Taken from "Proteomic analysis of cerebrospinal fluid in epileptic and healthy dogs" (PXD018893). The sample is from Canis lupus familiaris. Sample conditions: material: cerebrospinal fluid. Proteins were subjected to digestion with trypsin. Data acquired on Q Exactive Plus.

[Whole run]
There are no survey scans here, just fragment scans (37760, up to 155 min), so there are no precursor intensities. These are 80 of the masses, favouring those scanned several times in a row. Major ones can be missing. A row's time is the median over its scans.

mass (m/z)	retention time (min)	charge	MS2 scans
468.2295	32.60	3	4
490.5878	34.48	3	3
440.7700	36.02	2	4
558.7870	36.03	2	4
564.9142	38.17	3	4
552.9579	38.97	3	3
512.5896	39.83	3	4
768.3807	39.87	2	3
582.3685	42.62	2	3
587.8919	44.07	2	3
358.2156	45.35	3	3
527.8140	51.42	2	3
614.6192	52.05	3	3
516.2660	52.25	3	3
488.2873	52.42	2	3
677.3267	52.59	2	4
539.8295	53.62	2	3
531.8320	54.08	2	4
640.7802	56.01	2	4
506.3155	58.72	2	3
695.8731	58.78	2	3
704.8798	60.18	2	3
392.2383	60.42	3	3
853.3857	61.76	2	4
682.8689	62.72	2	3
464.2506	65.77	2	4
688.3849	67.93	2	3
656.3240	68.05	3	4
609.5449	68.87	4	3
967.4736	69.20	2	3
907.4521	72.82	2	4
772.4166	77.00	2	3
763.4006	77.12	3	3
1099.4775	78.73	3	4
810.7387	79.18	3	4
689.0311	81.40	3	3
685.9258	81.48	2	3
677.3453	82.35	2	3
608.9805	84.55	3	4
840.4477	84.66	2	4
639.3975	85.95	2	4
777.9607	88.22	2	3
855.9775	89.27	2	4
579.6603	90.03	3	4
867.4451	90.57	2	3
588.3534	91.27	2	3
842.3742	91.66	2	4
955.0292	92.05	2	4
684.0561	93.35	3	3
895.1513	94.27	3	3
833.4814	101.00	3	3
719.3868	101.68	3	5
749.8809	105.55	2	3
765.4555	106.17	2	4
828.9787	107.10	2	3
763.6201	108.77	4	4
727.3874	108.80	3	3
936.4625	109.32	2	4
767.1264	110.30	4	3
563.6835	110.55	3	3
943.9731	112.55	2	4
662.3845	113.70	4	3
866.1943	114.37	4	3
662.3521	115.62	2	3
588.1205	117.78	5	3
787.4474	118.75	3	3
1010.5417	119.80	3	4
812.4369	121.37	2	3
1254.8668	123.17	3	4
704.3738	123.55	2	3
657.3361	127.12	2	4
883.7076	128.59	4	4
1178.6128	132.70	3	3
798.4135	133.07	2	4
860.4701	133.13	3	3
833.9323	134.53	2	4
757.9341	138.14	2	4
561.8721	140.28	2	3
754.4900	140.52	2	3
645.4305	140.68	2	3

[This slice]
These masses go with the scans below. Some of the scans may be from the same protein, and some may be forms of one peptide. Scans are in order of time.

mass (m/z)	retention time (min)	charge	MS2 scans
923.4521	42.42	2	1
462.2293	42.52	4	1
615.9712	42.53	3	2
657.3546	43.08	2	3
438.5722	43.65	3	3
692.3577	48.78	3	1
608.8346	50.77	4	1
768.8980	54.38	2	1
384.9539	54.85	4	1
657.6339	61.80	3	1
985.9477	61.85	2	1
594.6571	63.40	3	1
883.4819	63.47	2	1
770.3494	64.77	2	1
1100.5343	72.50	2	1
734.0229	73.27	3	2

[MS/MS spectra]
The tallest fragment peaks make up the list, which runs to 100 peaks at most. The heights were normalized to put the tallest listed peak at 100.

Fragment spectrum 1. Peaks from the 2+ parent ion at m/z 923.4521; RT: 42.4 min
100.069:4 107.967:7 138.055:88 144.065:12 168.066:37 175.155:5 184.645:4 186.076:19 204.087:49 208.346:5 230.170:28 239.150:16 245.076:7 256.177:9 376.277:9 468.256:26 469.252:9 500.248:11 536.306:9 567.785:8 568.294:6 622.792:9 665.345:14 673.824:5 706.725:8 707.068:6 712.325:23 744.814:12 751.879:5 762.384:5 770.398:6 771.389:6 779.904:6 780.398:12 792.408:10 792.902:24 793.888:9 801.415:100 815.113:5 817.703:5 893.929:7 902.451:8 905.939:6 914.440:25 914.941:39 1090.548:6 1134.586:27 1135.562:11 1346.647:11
Fragment assignments: 230.170 tag ion, 245.076 b2, 256.177 int(VR), 376.277 y1, 468.256 int(DVRP), 500.248 b4, 536.306 y2, 567.785 y7^2, 665.345 y3, 673.824 y9^2, 712.325 b6, 751.879 y10^2, 792.408 y11-H2O^2, 792.902 y11-NH3^2, 801.415 y11^2, 914.440 precursor-H2O^2, 914.941 precursor-NH3^2, 1134.586 y7, 1346.647 y9
Peptide: EDVRPDTPRDEC(+57.02)K(+229.16) [0.99]

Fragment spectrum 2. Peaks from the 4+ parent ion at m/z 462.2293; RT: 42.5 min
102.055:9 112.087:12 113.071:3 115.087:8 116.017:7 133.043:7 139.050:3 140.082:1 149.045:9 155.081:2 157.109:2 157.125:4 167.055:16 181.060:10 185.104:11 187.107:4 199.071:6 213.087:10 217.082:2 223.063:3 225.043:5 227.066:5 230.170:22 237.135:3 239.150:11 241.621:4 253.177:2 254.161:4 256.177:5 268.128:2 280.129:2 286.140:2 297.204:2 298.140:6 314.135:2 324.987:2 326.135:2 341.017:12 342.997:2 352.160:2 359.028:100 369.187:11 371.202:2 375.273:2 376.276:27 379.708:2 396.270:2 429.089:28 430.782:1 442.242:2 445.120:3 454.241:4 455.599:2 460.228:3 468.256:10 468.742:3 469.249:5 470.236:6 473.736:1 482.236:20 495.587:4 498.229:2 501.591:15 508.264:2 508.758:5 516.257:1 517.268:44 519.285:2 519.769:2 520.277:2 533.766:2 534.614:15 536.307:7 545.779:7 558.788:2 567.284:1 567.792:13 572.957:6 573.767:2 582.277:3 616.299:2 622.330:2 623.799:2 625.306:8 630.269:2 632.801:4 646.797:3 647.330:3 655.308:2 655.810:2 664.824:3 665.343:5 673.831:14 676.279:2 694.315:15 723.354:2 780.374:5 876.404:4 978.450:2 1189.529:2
The same neutral mass as scan 1, at another charge and at about the same time. The peaks in common include scan 1's y1, y2, y3, y7^2 and y9^2.
Fragment assignments: 102.055 a1, 112.087 R-NH3 immonium, 133.043 C(cam) immonium, 217.082 a2, 227.066 b2-H2O, 230.170 tag ion, 241.621 b4-H2O^2, 314.135 int(PDT), 326.135 b3-H2O, 369.187 int(RPD), 371.202 int(DVR), 376.276 y1, 460.228 y5-NH3^2, 468.256 int(DVRP), 468.742 y5^2, 470.236 int(RPDT), 482.236 b4-H2O, 498.229 int(PRDE), 501.591 y10^3, 508.264 y6-H2O^2, 508.758 y6-NH3^2, 517.268 y6^2, 519.285 y2-NH3, 533.766 b9^2, 534.614 y11^3, 536.307 y2, 558.788 y7-H2O^2, 567.792 y7^2, 572.957 y12^3, 582.277 b10-H2O^2, 616.299 y8-H2O^2, 625.306 y8^2, 646.797 b11-H2O^2, 664.824 y9-H2O^2, 665.343 y3, 673.831 y9^2, 694.315 b6-H2O, 780.374 y4
Peptide: EDVRPDTPRDEC(+57.02)K(+229.16) [0.99]

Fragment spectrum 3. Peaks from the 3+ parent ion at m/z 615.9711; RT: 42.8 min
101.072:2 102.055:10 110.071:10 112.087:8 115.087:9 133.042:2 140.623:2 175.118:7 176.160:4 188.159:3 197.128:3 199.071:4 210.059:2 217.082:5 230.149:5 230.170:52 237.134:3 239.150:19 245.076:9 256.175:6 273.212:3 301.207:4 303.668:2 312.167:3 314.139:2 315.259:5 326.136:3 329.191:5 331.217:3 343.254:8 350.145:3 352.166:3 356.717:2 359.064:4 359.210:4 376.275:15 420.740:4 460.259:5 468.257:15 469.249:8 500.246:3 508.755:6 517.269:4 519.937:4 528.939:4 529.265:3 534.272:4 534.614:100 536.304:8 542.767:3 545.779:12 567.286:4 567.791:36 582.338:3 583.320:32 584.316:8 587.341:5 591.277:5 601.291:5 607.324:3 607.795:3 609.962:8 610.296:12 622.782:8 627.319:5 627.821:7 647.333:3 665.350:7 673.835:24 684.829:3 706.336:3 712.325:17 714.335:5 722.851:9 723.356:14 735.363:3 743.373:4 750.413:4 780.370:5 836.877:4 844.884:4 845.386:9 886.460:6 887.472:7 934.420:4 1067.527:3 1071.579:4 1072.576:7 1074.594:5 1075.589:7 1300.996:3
Same neutral mass as scan 1, at another charge and at about the same time. The peaks in common include scan 1's b2, b4, b6, y1, y2, y3, y7^2 and y9^2.
Fragment assignments: 102.055 a1, 112.087 R-NH3 immonium, 133.042 C(cam) immonium, 217.082 a2, 230.170 tag ion, 245.076 b2, 326.136 b3-H2O, 376.275 y1, 468.257 int(DVRP), 500.246 b4, 508.755 y6-NH3^2, 517.269 y6^2, 534.614 y11^3, 536.304 y2, 567.286 int(PDTPR), 567.791 y7^2, 591.277 b10^2, 609.962 precursor-H2O^3, 610.296 precursor-NH3^3, 647.333 y3-H2O, 665.350 y3, 673.835 y9^2, 712.325 b6, 743.373 y10-NH3^2, 780.370 y4
Peptide: EDVRPDTPRDEC(+57.02)K(+229.16) [0.99]

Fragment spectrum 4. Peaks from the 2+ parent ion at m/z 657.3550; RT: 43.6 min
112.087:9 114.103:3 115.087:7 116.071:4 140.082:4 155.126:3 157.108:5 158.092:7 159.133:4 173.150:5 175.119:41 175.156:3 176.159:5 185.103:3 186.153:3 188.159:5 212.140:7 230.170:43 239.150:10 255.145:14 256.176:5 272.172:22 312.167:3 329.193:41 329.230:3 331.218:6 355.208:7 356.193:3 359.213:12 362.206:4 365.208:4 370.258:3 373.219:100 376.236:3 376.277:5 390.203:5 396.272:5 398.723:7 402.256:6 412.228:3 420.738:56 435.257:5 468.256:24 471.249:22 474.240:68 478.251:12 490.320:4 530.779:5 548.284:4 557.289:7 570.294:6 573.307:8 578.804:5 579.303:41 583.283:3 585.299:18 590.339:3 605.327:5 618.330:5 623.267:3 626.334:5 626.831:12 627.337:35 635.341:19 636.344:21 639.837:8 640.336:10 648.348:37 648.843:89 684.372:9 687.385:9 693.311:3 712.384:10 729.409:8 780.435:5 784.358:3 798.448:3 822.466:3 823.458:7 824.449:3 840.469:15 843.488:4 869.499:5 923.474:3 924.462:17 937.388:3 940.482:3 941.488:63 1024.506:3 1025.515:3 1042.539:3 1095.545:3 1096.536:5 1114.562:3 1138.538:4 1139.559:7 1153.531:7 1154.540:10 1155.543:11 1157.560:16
Fragment assignments: 112.087 R-NH3 immonium, 157.108 y1-H2O, 158.092 y1-NH3, 175.119 y1, 230.170 tag ion, 255.145 y2-NH3, 256.176 int(VR), 272.172 y2, 331.218 a1, 355.208 y3-H2O, 356.193 y3-NH3, 359.213 b1, 365.208 b4^2, 373.219 y3, 412.228 y7-NH3^2, 420.738 y7^2, 468.256 int(DVRP), 471.249 b6^2, 474.240 b2, 478.251 y8^2, 570.294 b8^2, 573.307 b3, 585.299 y5, 648.348 precursor-H2O^2, 648.843 precursor-NH3^2, 712.384 b4-NH3, 729.409 b4, 840.469 y7, 923.474 b6-H2O, 924.462 b6-NH3, 941.488 b6, 1025.515 b7-NH3, 1042.539 b7
Peptide: (+229.16)-EDVRPDTPR [0.99]

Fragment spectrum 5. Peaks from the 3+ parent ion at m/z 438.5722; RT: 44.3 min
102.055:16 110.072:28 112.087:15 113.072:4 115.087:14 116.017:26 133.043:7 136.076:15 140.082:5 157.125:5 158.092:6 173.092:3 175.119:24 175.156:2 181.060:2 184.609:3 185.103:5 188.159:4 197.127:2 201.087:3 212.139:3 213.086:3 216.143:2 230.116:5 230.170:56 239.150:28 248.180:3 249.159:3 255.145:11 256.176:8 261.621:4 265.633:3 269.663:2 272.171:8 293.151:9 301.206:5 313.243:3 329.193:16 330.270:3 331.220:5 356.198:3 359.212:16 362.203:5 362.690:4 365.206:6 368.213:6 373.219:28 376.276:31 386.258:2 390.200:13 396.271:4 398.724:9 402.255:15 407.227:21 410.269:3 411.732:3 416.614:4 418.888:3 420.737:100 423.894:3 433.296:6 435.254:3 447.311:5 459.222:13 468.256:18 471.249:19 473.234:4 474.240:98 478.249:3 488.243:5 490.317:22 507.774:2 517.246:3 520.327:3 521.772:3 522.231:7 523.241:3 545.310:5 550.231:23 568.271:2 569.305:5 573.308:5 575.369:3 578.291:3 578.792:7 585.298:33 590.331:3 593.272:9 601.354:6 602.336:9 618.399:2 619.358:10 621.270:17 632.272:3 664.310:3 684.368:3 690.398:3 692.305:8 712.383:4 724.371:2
The same neutral mass as scan 4, at another charge. The peaks in common include scan 4's b4^2, b6^2, y1, y2, y3, y5, y7^2 and y8^2.
Fragment assignments: 102.055 E immonium, 112.087 R-NH3 immonium, 158.092 y1-NH3, 175.119 y1, 230.170 tag ion, 255.145 y2-NH3, 272.171 y2, 293.151 y5^2, 331.220 a1, 359.212 b1, 362.690 y6-NH3^2, 365.206 b4^2, 373.219 y3, 411.732 y7-H2O^2, 420.737 y7^2, 468.256 int(DVRP), 471.249 b6^2, 474.240 b2, 478.249 y8^2, 488.243 y4, 521.772 b7^2, 545.310 a3, 568.271 y5-NH3, 573.308 b3, 585.298 y5, 712.383 b4-NH3, 724.371 y6-NH3
Peptide: (+229.16)-EDVRPDTPR [0.99]
Looks chimeric with: (+229.16)-C(+57.02)C(+57.02)AAENK(+229.16)/3 at m/z 437.56, with 376.276 y1, 490.317 y2, 550.231 b2, 619.358 y3, 621.270 b3, 690.398 y4, 692.305 b4

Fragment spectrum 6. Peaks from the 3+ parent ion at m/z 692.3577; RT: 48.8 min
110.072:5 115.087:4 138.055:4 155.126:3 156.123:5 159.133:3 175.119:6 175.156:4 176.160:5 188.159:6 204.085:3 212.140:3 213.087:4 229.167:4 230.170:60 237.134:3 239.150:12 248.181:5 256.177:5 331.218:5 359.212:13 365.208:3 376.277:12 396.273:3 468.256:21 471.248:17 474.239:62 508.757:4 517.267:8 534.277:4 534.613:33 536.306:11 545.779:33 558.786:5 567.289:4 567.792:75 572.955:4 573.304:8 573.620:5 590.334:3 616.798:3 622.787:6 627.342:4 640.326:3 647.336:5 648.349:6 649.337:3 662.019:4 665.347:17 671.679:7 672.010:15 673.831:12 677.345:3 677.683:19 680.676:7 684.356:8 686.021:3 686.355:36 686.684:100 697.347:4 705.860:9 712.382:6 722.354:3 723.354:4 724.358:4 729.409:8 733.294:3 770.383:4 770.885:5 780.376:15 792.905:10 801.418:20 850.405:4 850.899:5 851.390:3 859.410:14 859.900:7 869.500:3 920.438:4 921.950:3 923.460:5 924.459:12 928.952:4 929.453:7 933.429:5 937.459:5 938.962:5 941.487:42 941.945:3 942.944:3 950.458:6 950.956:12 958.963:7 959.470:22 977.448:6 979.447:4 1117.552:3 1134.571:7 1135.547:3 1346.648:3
Compared with scan 3, the neutral mass is about 229.16 Da heavier. The peaks in common include scan 3's y1, y2, y3, y4, y6^2, y7^2, y9^2 and y11^3. Shifted by that mass, divided by the ion's charge: scan 3's b2 to 474.239, b4 to 729.409, b6 to 941.487, b10^2 to 705.860.
Fragment assignments: 213.087 int(PD), 230.170 tag ion, 256.177 int(VR), 331.218 a1, 359.212 b1, 365.208 b4^2, 376.277 y1, 468.256 int(DVRP), 471.248 b6^2, 474.239 b2, 508.757 y6-NH3^2, 517.267 y6^2, 534.613 y11^3, 536.306 y2, 558.786 y7-H2O^2, 567.289 int(PDTPR), 567.792 y7^2, 572.955 y12^3, 573.304 b3, 616.798 y8-NH3^2, 647.336 y3-H2O, 648.349 b9^2, 665.347 y3, 673.831 y9^2, 686.355 precursor-H2O^3, 686.684 precursor-NH3^3, 697.347 b10-NH3^2, 705.860 b10^2, 712.382 b4-NH3, 729.409 b4, 770.383 b11^2, 770.885 b11^2+i, 780.376 y4, 792.905 y11-NH3^2, 801.418 y11^2, 850.405 b12^2, 850.899 b12^2+i, 924.459 b6-NH3, 941.487 b6, 1117.552 y7-NH3, 1134.571 y7, 1346.648 y9
Peptide: (+229.16)-EDVRPDTPRDEC(+57.02)K(+229.16) [0.99]

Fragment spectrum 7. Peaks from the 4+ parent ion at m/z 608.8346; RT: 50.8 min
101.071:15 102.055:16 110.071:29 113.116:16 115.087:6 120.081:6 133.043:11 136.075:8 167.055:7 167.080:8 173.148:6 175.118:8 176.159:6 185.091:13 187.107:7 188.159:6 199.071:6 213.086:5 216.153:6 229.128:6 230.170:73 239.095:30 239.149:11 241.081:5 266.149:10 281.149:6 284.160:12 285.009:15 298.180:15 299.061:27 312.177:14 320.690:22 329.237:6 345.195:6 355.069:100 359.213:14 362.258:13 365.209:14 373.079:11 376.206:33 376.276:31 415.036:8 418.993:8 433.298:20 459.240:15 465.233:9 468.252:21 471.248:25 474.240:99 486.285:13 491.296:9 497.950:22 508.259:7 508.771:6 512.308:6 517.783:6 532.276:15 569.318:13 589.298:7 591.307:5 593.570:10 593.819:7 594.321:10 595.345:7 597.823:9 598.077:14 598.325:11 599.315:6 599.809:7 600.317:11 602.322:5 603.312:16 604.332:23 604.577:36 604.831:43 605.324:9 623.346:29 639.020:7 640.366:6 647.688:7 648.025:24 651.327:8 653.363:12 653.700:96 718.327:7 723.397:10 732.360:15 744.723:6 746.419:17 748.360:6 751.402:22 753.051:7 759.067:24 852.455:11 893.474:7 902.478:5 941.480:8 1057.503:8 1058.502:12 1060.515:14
Against scan 6, this peptide measures about 357.26 Da heavier. Shared peaks include that scan's b1, b2, b4^2, b6, b6^2 and y1. Moved by the same mass, divided by the ion's charge: scan 6's y7^2 to 746.419 (y8^2 here), y9^2 to 852.455 (y10^2 here), y11^3 to 653.700 (y12^3 here).
Fragment assignments: 102.055 E immonium, 133.043 C(cam) immonium, 230.170 tag ion, 359.213 b1, 365.209 b4^2, 376.276 y1, 471.248 b6^2, 474.240 b2, 497.950 y8^3, 569.318 y5^2, 604.332 precursor-H2O^4, 604.577 precursor-NH3^4, 604.831 precursor-NH3^4+i, 653.700 y12^3, 746.419 y8^2, 852.455 y10^2, 941.480 b6
Peptide: (+229.16)-EDVRPDTPRDEC(+57.02)K(+229.16)K(+229.16) [0.90]

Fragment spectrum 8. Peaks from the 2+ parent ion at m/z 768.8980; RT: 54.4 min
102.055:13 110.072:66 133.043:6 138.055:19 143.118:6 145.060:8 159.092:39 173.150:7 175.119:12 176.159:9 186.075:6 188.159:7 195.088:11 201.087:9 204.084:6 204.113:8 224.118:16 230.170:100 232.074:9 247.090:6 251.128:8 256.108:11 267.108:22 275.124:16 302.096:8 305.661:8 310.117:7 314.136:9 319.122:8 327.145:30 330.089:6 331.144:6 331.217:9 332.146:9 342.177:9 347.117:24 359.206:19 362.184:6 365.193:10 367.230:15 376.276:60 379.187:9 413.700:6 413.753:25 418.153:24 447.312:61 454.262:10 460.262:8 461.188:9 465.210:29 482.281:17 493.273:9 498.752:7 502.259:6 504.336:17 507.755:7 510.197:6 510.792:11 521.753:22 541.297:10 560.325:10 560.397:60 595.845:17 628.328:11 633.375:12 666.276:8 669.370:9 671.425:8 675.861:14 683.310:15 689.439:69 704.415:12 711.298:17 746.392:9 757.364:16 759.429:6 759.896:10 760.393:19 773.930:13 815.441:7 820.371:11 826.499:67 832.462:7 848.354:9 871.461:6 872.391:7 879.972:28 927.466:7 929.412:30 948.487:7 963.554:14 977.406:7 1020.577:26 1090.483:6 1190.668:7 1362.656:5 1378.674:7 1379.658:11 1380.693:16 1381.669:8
Fragment assignments: 102.055 E immonium, 110.072 H immonium, 133.043 C(cam) immonium, 159.092 W immonium, 195.088 int(GH), 230.170 tag ion, 232.074 int(C(+57.02)A), 267.108 int(HE), 275.124 int(HH), 319.122 a2, 331.144 int(C(+57.02)AV), 332.146 int(GHH), 347.117 b2, 365.193 int(AVGH), 376.276 y1, 413.753 y5^2, 418.153 b3, 447.312 y2, 461.188 int(GHHE), 482.281 y6^2, 510.792 y7^2, 560.325 y8^2, 560.397 y3, 595.845 y9^2, 671.425 y4-H2O, 675.861 y10^2, 683.310 a6, 689.439 y4, 711.298 b6, 759.896 precursor-H2O^2, 760.393 precursor-NH3^2, 820.371 a7, 826.499 y5, 848.354 b7, 963.554 y6, 977.406 b8, 1020.577 y7, 1090.483 b9
Peptide: WC(+57.02)AVGHHEIAK(+229.16) [0.99]

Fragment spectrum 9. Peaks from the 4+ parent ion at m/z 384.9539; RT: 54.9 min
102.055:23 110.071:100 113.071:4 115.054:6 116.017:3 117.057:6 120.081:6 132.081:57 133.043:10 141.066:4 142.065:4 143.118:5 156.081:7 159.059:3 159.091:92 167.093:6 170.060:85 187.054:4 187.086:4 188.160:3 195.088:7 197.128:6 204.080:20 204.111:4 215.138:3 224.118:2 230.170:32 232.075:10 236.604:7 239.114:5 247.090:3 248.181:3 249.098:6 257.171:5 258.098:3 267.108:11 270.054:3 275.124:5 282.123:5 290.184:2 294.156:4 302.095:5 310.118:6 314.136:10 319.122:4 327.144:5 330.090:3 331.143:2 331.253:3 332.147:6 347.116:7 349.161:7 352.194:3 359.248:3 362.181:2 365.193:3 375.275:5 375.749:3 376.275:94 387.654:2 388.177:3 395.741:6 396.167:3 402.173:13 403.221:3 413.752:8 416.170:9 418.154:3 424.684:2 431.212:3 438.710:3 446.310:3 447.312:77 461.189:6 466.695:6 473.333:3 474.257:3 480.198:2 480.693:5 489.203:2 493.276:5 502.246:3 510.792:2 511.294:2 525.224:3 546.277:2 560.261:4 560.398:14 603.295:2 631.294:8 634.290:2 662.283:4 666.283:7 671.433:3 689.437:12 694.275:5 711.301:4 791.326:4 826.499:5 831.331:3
The same neutral mass as scan 8, in a different charge state and at about the same time. The peaks in common include scan 8's b6, y1, y2, y3, y4, y5, y5^2 and y7^2.
Fragment assignments: 102.055 E immonium, 110.071 H immonium, 133.043 C(cam) immonium, 159.091 W immonium, 167.093 int(GH-CO), 195.088 int(GH), 204.080 int(C(+57.02)A-CO), 230.170 tag ion, 232.075 int(C(+57.02)A), 239.114 int(HE-CO), 249.098 int(HE-H2O), 267.108 int(HE), 275.124 int(HH), 294.156 int(VGH), 319.122 a2, 331.143 int(C(+57.02)AV), 332.147 int(GHH), 347.116 b2, 359.248 y1-NH3, 365.193 int(AVGH), 376.275 y1, 413.752 y5^2, 418.154 b3, 424.684 b7^2, 431.212 int(VGHH), 447.312 y2, 461.189 int(GHHE), 480.198 b8-H2O^2, 489.203 b8^2, 510.792 y7^2, 511.294 y7^2+i, 560.398 y3, 671.433 y4-H2O, 689.437 y4, 711.301 b6, 826.499 y5
Peptide: WC(+57.02)AVGHHEIAK(+229.16) [0.99]

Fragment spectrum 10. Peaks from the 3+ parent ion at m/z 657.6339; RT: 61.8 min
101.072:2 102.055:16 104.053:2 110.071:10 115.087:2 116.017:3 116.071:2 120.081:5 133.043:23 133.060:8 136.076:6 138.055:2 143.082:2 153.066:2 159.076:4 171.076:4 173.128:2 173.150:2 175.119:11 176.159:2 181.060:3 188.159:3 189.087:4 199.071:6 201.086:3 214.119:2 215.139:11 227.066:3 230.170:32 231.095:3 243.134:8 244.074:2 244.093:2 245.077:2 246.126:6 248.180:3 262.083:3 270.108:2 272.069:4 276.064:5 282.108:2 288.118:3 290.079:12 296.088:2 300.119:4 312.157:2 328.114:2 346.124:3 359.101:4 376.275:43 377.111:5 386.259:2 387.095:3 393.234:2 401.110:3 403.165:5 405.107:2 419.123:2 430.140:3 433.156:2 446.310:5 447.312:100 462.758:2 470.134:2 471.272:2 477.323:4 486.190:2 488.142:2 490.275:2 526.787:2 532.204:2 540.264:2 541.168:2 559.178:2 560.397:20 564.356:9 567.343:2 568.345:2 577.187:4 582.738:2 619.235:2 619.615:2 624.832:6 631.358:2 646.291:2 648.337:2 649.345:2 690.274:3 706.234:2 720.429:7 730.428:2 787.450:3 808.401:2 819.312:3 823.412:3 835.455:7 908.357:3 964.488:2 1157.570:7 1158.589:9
Fragment assignments: 102.055 E immonium, 133.043 C(cam) immonium, 215.139 a2, 230.170 tag ion, 243.134 b2, 270.108 int(ESA-H2O), 288.118 int(ESA), 328.114 int(TED-H2O), 346.124 int(TED), 359.101 int(C(+57.02)ES-H2O), 376.275 y1, 377.111 int(C(+57.02)ES), 387.095 int(EDC(+57.02)-H2O), 401.110 int(EC(+57.02)E-H2O), 403.165 b3, 405.107 int(EDC(+57.02)), 419.123 int(EC(+57.02)E), 433.156 int(STED), 447.312 y2, 532.204 b4, 560.397 y3, 619.235 b5, 690.274 b6, 720.429 y4, 819.312 b7, 835.455 y5, 964.488 y6
Peptide: IEC(+57.02)ESAESTEDC(+57.02)IAK(+229.16) [0.99]

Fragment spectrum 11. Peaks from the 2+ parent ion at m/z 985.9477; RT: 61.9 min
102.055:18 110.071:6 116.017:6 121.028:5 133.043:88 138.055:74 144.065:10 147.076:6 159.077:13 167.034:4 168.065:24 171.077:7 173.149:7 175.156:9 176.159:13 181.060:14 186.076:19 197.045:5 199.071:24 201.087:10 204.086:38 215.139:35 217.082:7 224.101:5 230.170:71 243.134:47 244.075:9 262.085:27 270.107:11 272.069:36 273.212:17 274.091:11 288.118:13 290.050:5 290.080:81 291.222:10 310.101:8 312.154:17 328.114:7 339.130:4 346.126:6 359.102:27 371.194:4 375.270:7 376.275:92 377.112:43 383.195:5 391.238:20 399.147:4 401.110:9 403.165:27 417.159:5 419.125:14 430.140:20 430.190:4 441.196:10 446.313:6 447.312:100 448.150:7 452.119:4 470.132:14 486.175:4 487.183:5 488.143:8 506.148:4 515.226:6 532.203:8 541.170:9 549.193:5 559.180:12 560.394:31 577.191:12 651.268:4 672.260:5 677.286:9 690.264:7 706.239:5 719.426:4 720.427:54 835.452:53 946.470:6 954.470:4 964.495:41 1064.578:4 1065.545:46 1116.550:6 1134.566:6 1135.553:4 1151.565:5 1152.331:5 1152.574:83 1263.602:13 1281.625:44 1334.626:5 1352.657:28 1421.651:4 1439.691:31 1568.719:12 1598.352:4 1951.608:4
The same neutral mass as scan 10, at another charge and at about the same time. The peaks in common include scan 10's b3, b4, y1, y2, y3, y4, y5 and y6.
Fragment assignments: 102.055 E immonium, 133.043 C(cam) immonium, 159.077 int(SA), 199.071 int(ES-H2O), 201.087 int(AE), 215.139 a2, 217.082 int(ES), 230.170 tag ion, 243.134 b2, 262.085 int(EC(+57.02)-CO), 270.107 int(ESA-H2O), 272.069 int(EC(+57.02)-H2O), 288.118 int(ESA), 290.080 int(EC(+57.02)), 328.114 int(TED-H2O), 346.126 int(TED), 359.102 int(C(+57.02)ES-H2O), 376.275 y1, 377.112 int(C(+57.02)ES), 401.110 int(EC(+57.02)E-H2O), 403.165 b3, 417.159 int(ESAE), 419.125 int(EC(+57.02)E), 447.312 y2, 448.150 int(C(+57.02)ESA), 532.203 b4, 560.394 y3, 672.260 b6-H2O, 720.427 y4, 835.452 y5, 964.495 y6, 1065.545 y7, 1134.566 y8-H2O, 1135.553 y8-NH3, 1152.574 y8, 1263.602 y9-H2O, 1281.625 y9, 1352.657 y10, 1439.691 y11, 1568.719 y12
Peptide: IEC(+57.02)ESAESTEDC(+57.02)IAK(+229.16) [0.99]

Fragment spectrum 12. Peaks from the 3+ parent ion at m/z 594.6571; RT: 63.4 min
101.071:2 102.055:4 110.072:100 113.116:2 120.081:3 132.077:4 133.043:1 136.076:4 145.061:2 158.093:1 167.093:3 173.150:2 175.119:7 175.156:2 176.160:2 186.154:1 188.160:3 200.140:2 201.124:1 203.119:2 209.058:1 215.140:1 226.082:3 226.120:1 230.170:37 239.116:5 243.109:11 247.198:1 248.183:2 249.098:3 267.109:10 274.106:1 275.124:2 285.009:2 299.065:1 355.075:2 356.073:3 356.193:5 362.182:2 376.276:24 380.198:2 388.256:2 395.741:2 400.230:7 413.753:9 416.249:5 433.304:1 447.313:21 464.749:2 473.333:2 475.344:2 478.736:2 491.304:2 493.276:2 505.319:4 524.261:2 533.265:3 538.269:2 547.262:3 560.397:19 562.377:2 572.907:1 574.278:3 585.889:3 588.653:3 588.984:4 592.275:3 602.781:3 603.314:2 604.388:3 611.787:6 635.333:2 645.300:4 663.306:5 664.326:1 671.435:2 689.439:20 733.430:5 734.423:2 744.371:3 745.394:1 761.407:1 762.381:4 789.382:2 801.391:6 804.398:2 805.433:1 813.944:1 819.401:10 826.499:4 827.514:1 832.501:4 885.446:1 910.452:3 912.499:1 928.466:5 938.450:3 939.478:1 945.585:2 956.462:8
Compared with scan 9, this peptide measures about 245.16 Da heavier. Recurring here: that scan's y1, y2, y3, y4, y5 and y5^2. Shifted by that mass, divided by the ion's charge: that scan's b2 to 592.275, b3 to 663.306, b6 to 956.462, b7^2 to 547.262, b8^2 to 611.787.
Fragment assignments: 102.055 E immonium, 110.072 H immonium, 133.043 C(cam) immonium, 230.170 tag ion, 239.116 int(HE-CO), 249.098 int(HE-H2O), 267.109 int(HE), 275.124 int(HH), 376.276 y1, 413.753 y5^2, 447.313 y2, 478.736 b6^2, 547.262 b7^2, 560.397 y3, 588.653 precursor-H2O^3, 588.984 precursor-NH3^3, 592.275 b2, 602.781 b8-H2O^2, 611.787 b8^2, 645.300 b3-H2O, 663.306 b3, 671.435 y4-H2O, 689.439 y4, 744.371 b4-H2O, 762.381 b4, 801.391 b5-H2O, 819.401 b5, 826.499 y5, 928.466 a6, 938.450 b6-H2O, 956.462 b6
Peptide: (+229.16)-W(+15.99)C(+57.02)AVGHHEIAK(+229.16) [0.70] / other [0.30]

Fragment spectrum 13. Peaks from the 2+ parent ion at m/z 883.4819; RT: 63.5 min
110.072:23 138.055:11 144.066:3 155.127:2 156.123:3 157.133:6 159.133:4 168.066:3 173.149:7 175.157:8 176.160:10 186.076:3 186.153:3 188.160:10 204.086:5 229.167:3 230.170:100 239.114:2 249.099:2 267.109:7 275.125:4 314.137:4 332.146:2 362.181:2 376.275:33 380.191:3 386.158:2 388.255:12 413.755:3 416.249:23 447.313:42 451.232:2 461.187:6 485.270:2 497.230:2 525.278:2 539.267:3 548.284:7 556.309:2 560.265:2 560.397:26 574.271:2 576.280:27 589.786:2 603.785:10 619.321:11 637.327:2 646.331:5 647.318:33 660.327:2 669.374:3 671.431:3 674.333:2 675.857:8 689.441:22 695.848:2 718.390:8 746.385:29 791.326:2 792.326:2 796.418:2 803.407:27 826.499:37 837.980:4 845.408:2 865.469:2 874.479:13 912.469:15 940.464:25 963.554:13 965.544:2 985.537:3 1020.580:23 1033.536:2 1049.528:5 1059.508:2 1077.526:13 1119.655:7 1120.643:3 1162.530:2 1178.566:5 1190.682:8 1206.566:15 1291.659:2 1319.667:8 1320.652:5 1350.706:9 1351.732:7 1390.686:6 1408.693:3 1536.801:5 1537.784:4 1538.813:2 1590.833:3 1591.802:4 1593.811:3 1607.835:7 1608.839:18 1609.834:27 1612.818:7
Against scan 9, this peptide measures about 229.16 Da heavier. Recurring here: that scan's y1, y2, y3, y4, y5 and y5^2. Shifted by that mass, divided by the ion's charge: scan 9's b2 to 576.280, b3 to 647.318, b6 to 940.464, b7^2 to 539.267, b8^2 to 603.785.
Fragment assignments: 110.072 H immonium, 230.170 tag ion, 239.114 int(HE-CO), 249.099 int(HE-H2O), 267.109 int(HE), 275.125 int(HH), 332.146 int(GHH), 362.181 int(HEI-H2O), 376.275 y1, 380.191 int(HEI), 388.255 a1, 413.755 y5^2, 416.249 b1, 447.313 y2, 451.232 int(HEIA), 461.187 int(GHHE), 539.267 b7^2, 548.284 a2, 560.397 y3, 576.280 b2, 603.785 b8^2, 619.321 a3, 647.318 b3, 660.327 b9^2, 671.431 y4-H2O, 675.857 y10^2, 689.441 y4, 695.848 b10^2, 718.390 a4, 746.385 b4, 803.407 b5, 826.499 y5, 874.479 precursor-H2O^2, 912.469 a6, 940.464 b6, 963.554 y6, 1020.580 y7, 1049.528 a7, 1059.508 b7-H2O, 1077.526 b7, 1119.655 y8, 1178.566 a8, 1190.682 y9, 1206.566 b8, 1350.706 y10, 1390.686 b10
Peptide: (+229.16)-WC(+57.02)AVGHHEIAK(+229.16) [0.99]

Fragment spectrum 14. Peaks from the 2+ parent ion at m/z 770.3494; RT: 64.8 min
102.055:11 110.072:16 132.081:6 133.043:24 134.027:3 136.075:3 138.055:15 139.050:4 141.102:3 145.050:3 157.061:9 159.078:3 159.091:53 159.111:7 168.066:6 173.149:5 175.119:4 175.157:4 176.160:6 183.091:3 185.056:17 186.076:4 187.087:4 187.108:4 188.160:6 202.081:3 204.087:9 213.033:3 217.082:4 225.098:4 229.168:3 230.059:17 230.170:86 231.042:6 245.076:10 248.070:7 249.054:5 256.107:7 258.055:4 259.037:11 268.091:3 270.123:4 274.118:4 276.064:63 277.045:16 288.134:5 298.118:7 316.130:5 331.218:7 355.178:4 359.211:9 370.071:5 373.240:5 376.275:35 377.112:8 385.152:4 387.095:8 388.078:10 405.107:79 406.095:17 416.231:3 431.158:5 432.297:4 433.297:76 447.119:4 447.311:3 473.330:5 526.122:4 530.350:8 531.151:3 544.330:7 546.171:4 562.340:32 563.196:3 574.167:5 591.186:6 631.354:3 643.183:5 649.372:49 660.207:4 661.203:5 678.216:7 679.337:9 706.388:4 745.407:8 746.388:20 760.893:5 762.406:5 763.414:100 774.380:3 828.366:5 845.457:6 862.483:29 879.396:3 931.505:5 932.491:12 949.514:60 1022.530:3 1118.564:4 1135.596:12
Fragment assignments: 102.055 E immonium, 133.043 a1, 159.091 W immonium, 159.111 int(SV-CO), 187.108 int(SV), 202.081 int(NS), 217.082 int(SE), 230.170 tag ion, 245.076 int(DE), 248.070 a2, 256.107 int(WS-H2O), 258.055 b2-H2O, 274.118 int(WS), 276.064 b2, 288.134 int(EW-CO), 298.118 int(EW-H2O), 316.130 int(EW), 376.275 y1, 377.112 a3, 387.095 b3-H2O, 405.107 b3, 431.158 int(DEW), 433.297 y2, 544.330 y3-H2O, 562.340 y3, 591.186 b4, 649.372 y4, 660.207 b5-H2O, 678.216 b5, 745.407 y5-H2O, 746.388 y5-NH3, 763.414 y5, 845.457 y6-NH3, 862.483 y6, 931.505 y7-H2O, 932.491 y7-NH3, 949.514 y7, 1118.564 y8-NH3, 1135.596 y8
Peptide: C(+57.02)DEWSVNSEGK(+229.16) [0.99]

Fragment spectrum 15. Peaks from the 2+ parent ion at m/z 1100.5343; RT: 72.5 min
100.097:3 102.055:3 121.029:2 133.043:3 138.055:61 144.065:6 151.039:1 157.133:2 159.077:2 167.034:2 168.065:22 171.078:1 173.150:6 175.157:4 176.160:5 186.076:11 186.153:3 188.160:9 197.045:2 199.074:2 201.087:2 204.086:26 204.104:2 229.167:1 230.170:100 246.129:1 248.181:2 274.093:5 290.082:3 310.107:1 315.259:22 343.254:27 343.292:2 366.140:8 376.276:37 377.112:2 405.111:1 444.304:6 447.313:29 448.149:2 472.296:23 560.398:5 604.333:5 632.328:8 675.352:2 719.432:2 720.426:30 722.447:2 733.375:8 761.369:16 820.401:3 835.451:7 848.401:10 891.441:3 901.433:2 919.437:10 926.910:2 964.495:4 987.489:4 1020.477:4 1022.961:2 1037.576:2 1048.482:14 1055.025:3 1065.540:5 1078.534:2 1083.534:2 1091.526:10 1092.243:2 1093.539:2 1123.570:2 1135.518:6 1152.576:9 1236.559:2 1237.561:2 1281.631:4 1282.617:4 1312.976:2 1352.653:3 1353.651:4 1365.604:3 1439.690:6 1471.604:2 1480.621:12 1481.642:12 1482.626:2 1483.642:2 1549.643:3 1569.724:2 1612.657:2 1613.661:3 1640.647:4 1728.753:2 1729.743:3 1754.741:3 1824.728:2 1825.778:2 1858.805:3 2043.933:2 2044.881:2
Relative to scan 11, the neutral mass is about 229.17 Da heavier. Recurring here: scan 11's y3, y4, y5, y6, y7, y8, y10 and y11. Shifted by that mass: scan 11's b2 to 472.296, b3 to 632.328, b4 to 761.369.
Fragment assignments: 102.055 E immonium, 133.043 C(cam) immonium, 159.077 int(SA), 201.087 int(AE), 230.170 tag ion, 290.082 int(EC(+57.02)), 315.259 a1, 343.254 b1, 376.276 y1, 377.112 int(C(+57.02)ES), 444.304 a2, 447.313 y2, 448.149 int(C(+57.02)ESA), 472.296 b2, 560.398 y3, 604.333 a3, 632.328 b3, 720.426 y4, 733.375 a4, 761.369 b4, 820.401 a5, 835.451 y5, 848.401 b5, 891.441 a6, 901.433 b6-H2O, 919.437 b6, 964.495 y6, 1048.482 b7, 1065.540 y7, 1091.526 precursor-H2O^2, 1135.518 b8, 1152.576 y8, 1236.559 b9, 1237.561 b9+i, 1352.653 y10, 1353.651 y10+i, 1365.604 b10, 1439.690 y11, 1480.621 b11, 1612.657 a12, 1613.661 a12+i, 1640.647 b12, 1728.753 y13, 1729.743 y13+i
Peptide: (+229.16)-IEC(+57.02)ESAESTEDC(+57.02)IAK(+229.16) [0.99]

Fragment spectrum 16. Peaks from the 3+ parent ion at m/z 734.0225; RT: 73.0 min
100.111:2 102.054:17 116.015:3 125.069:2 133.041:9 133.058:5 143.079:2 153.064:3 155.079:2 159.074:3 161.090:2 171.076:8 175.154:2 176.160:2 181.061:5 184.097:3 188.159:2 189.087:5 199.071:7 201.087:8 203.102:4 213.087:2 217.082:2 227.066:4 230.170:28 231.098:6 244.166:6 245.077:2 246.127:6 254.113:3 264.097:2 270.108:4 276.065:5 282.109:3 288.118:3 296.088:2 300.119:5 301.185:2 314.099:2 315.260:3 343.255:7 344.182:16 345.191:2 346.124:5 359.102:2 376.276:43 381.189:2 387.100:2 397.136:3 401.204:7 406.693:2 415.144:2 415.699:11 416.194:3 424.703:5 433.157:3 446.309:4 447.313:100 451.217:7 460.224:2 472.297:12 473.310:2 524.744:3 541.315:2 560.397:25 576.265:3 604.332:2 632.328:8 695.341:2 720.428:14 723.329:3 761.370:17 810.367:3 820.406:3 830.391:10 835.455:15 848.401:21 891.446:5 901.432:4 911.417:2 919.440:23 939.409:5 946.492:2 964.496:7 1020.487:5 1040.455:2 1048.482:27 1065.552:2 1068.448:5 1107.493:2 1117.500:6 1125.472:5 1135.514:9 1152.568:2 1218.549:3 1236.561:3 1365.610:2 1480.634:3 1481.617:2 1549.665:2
The same neutral mass as scan 15, in a different charge state and at about the same time. Recurring here: that scan's y1, y2, y3, y4, y5, y6, y7 and y8.
Fragment assignments: 102.054 E immonium, 171.076 int(ST-H2O), 189.087 int(ST), 199.071 int(ES-H2O), 201.087 int(AE), 203.102 int(TE-CO), 213.087 int(TE-H2O), 217.082 int(ES), 227.066 int(ED-H2O), 230.170 tag ion, 231.098 int(TE), 245.077 int(ED), 270.108 int(ESA-H2O), 276.065 int(DC(+57.02)), 288.118 int(ESA), 315.260 a1, 343.255 b1, 346.124 int(TED), 376.276 y1, 433.157 int(STED), 447.313 y2, 472.297 b2, 560.397 y3, 604.332 a3, 632.328 b3, 720.428 y4, 761.370 b4, 820.406 a5, 830.391 b5-H2O, 835.455 y5, 848.401 b5, 891.446 a6, 901.432 b6-H2O, 919.440 b6, 946.492 y6-H2O, 964.496 y6, 1020.487 a7, 1048.482 b7, 1065.552 y7, 1117.500 b8-H2O, 1135.514 b8, 1152.568 y8, 1218.549 b9-H2O, 1236.561 b9, 1365.610 b10, 1480.634 b11
Peptide: (+229.16)-IEC(+57.02)ESAESTEDC(+57.02)IAK(+229.16) [0.99]

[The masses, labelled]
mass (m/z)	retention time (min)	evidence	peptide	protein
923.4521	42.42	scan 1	EDVRPDTPRDEC(+57.02)K(+229.16)	INHCA
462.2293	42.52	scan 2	EDVRPDTPRDEC(+57.02)K(+229.16)	INHCA
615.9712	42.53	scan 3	EDVRPDTPRDEC(+57.02)K(+229.16)	INHCA
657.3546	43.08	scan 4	(+229.16)-EDVRPDTPR	INHCA
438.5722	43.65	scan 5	(+229.16)-EDVRPDTPR	INHCA
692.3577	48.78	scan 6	(+229.16)-EDVRPDTPRDEC(+57.02)K(+229.16)	INHCA
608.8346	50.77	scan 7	(+229.16)-EDVRPDTPRDEC(+57.02)K(+229.16)K(+229.16)	INHCA
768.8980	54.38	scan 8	WC(+57.02)AVGHHEIAK(+229.16)	INHCA
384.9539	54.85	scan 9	WC(+57.02)AVGHHEIAK(+229.16)	INHCA
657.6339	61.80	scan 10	IEC(+57.02)ESAESTEDC(+57.02)IAK(+229.16)	INHCA
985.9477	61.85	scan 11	IEC(+57.02)ESAESTEDC(+57.02)IAK(+229.16)	INHCA
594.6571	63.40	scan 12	(+229.16)-W(+15.99)C(+57.02)AVGHHEIAK(+229.16) (uncertain)	INHCA, if the peptide is right
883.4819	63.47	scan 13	(+229.16)-WC(+57.02)AVGHHEIAK(+229.16)	INHCA
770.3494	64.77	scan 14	C(+57.02)DEWSVNSEGK(+229.16)	INHCA
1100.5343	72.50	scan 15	(+229.16)-IEC(+57.02)ESAESTEDC(+57.02)IAK(+229.16)	INHCA
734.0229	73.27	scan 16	(+229.16)-IEC(+57.02)ESAESTEDC(+57.02)IAK(+229.16)	INHCA

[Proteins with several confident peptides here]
- Scans 1, 2, 3, 4, 5, 6, 7, 8, 9, 10, 11, 13, 14, 15 and 16: 6 peptides of Serotransferrin (INHCA, A0A8C0TKF4). These scans cover residues 401-414 and 417-453 of its 756 residues. Scan 12 may belong here too.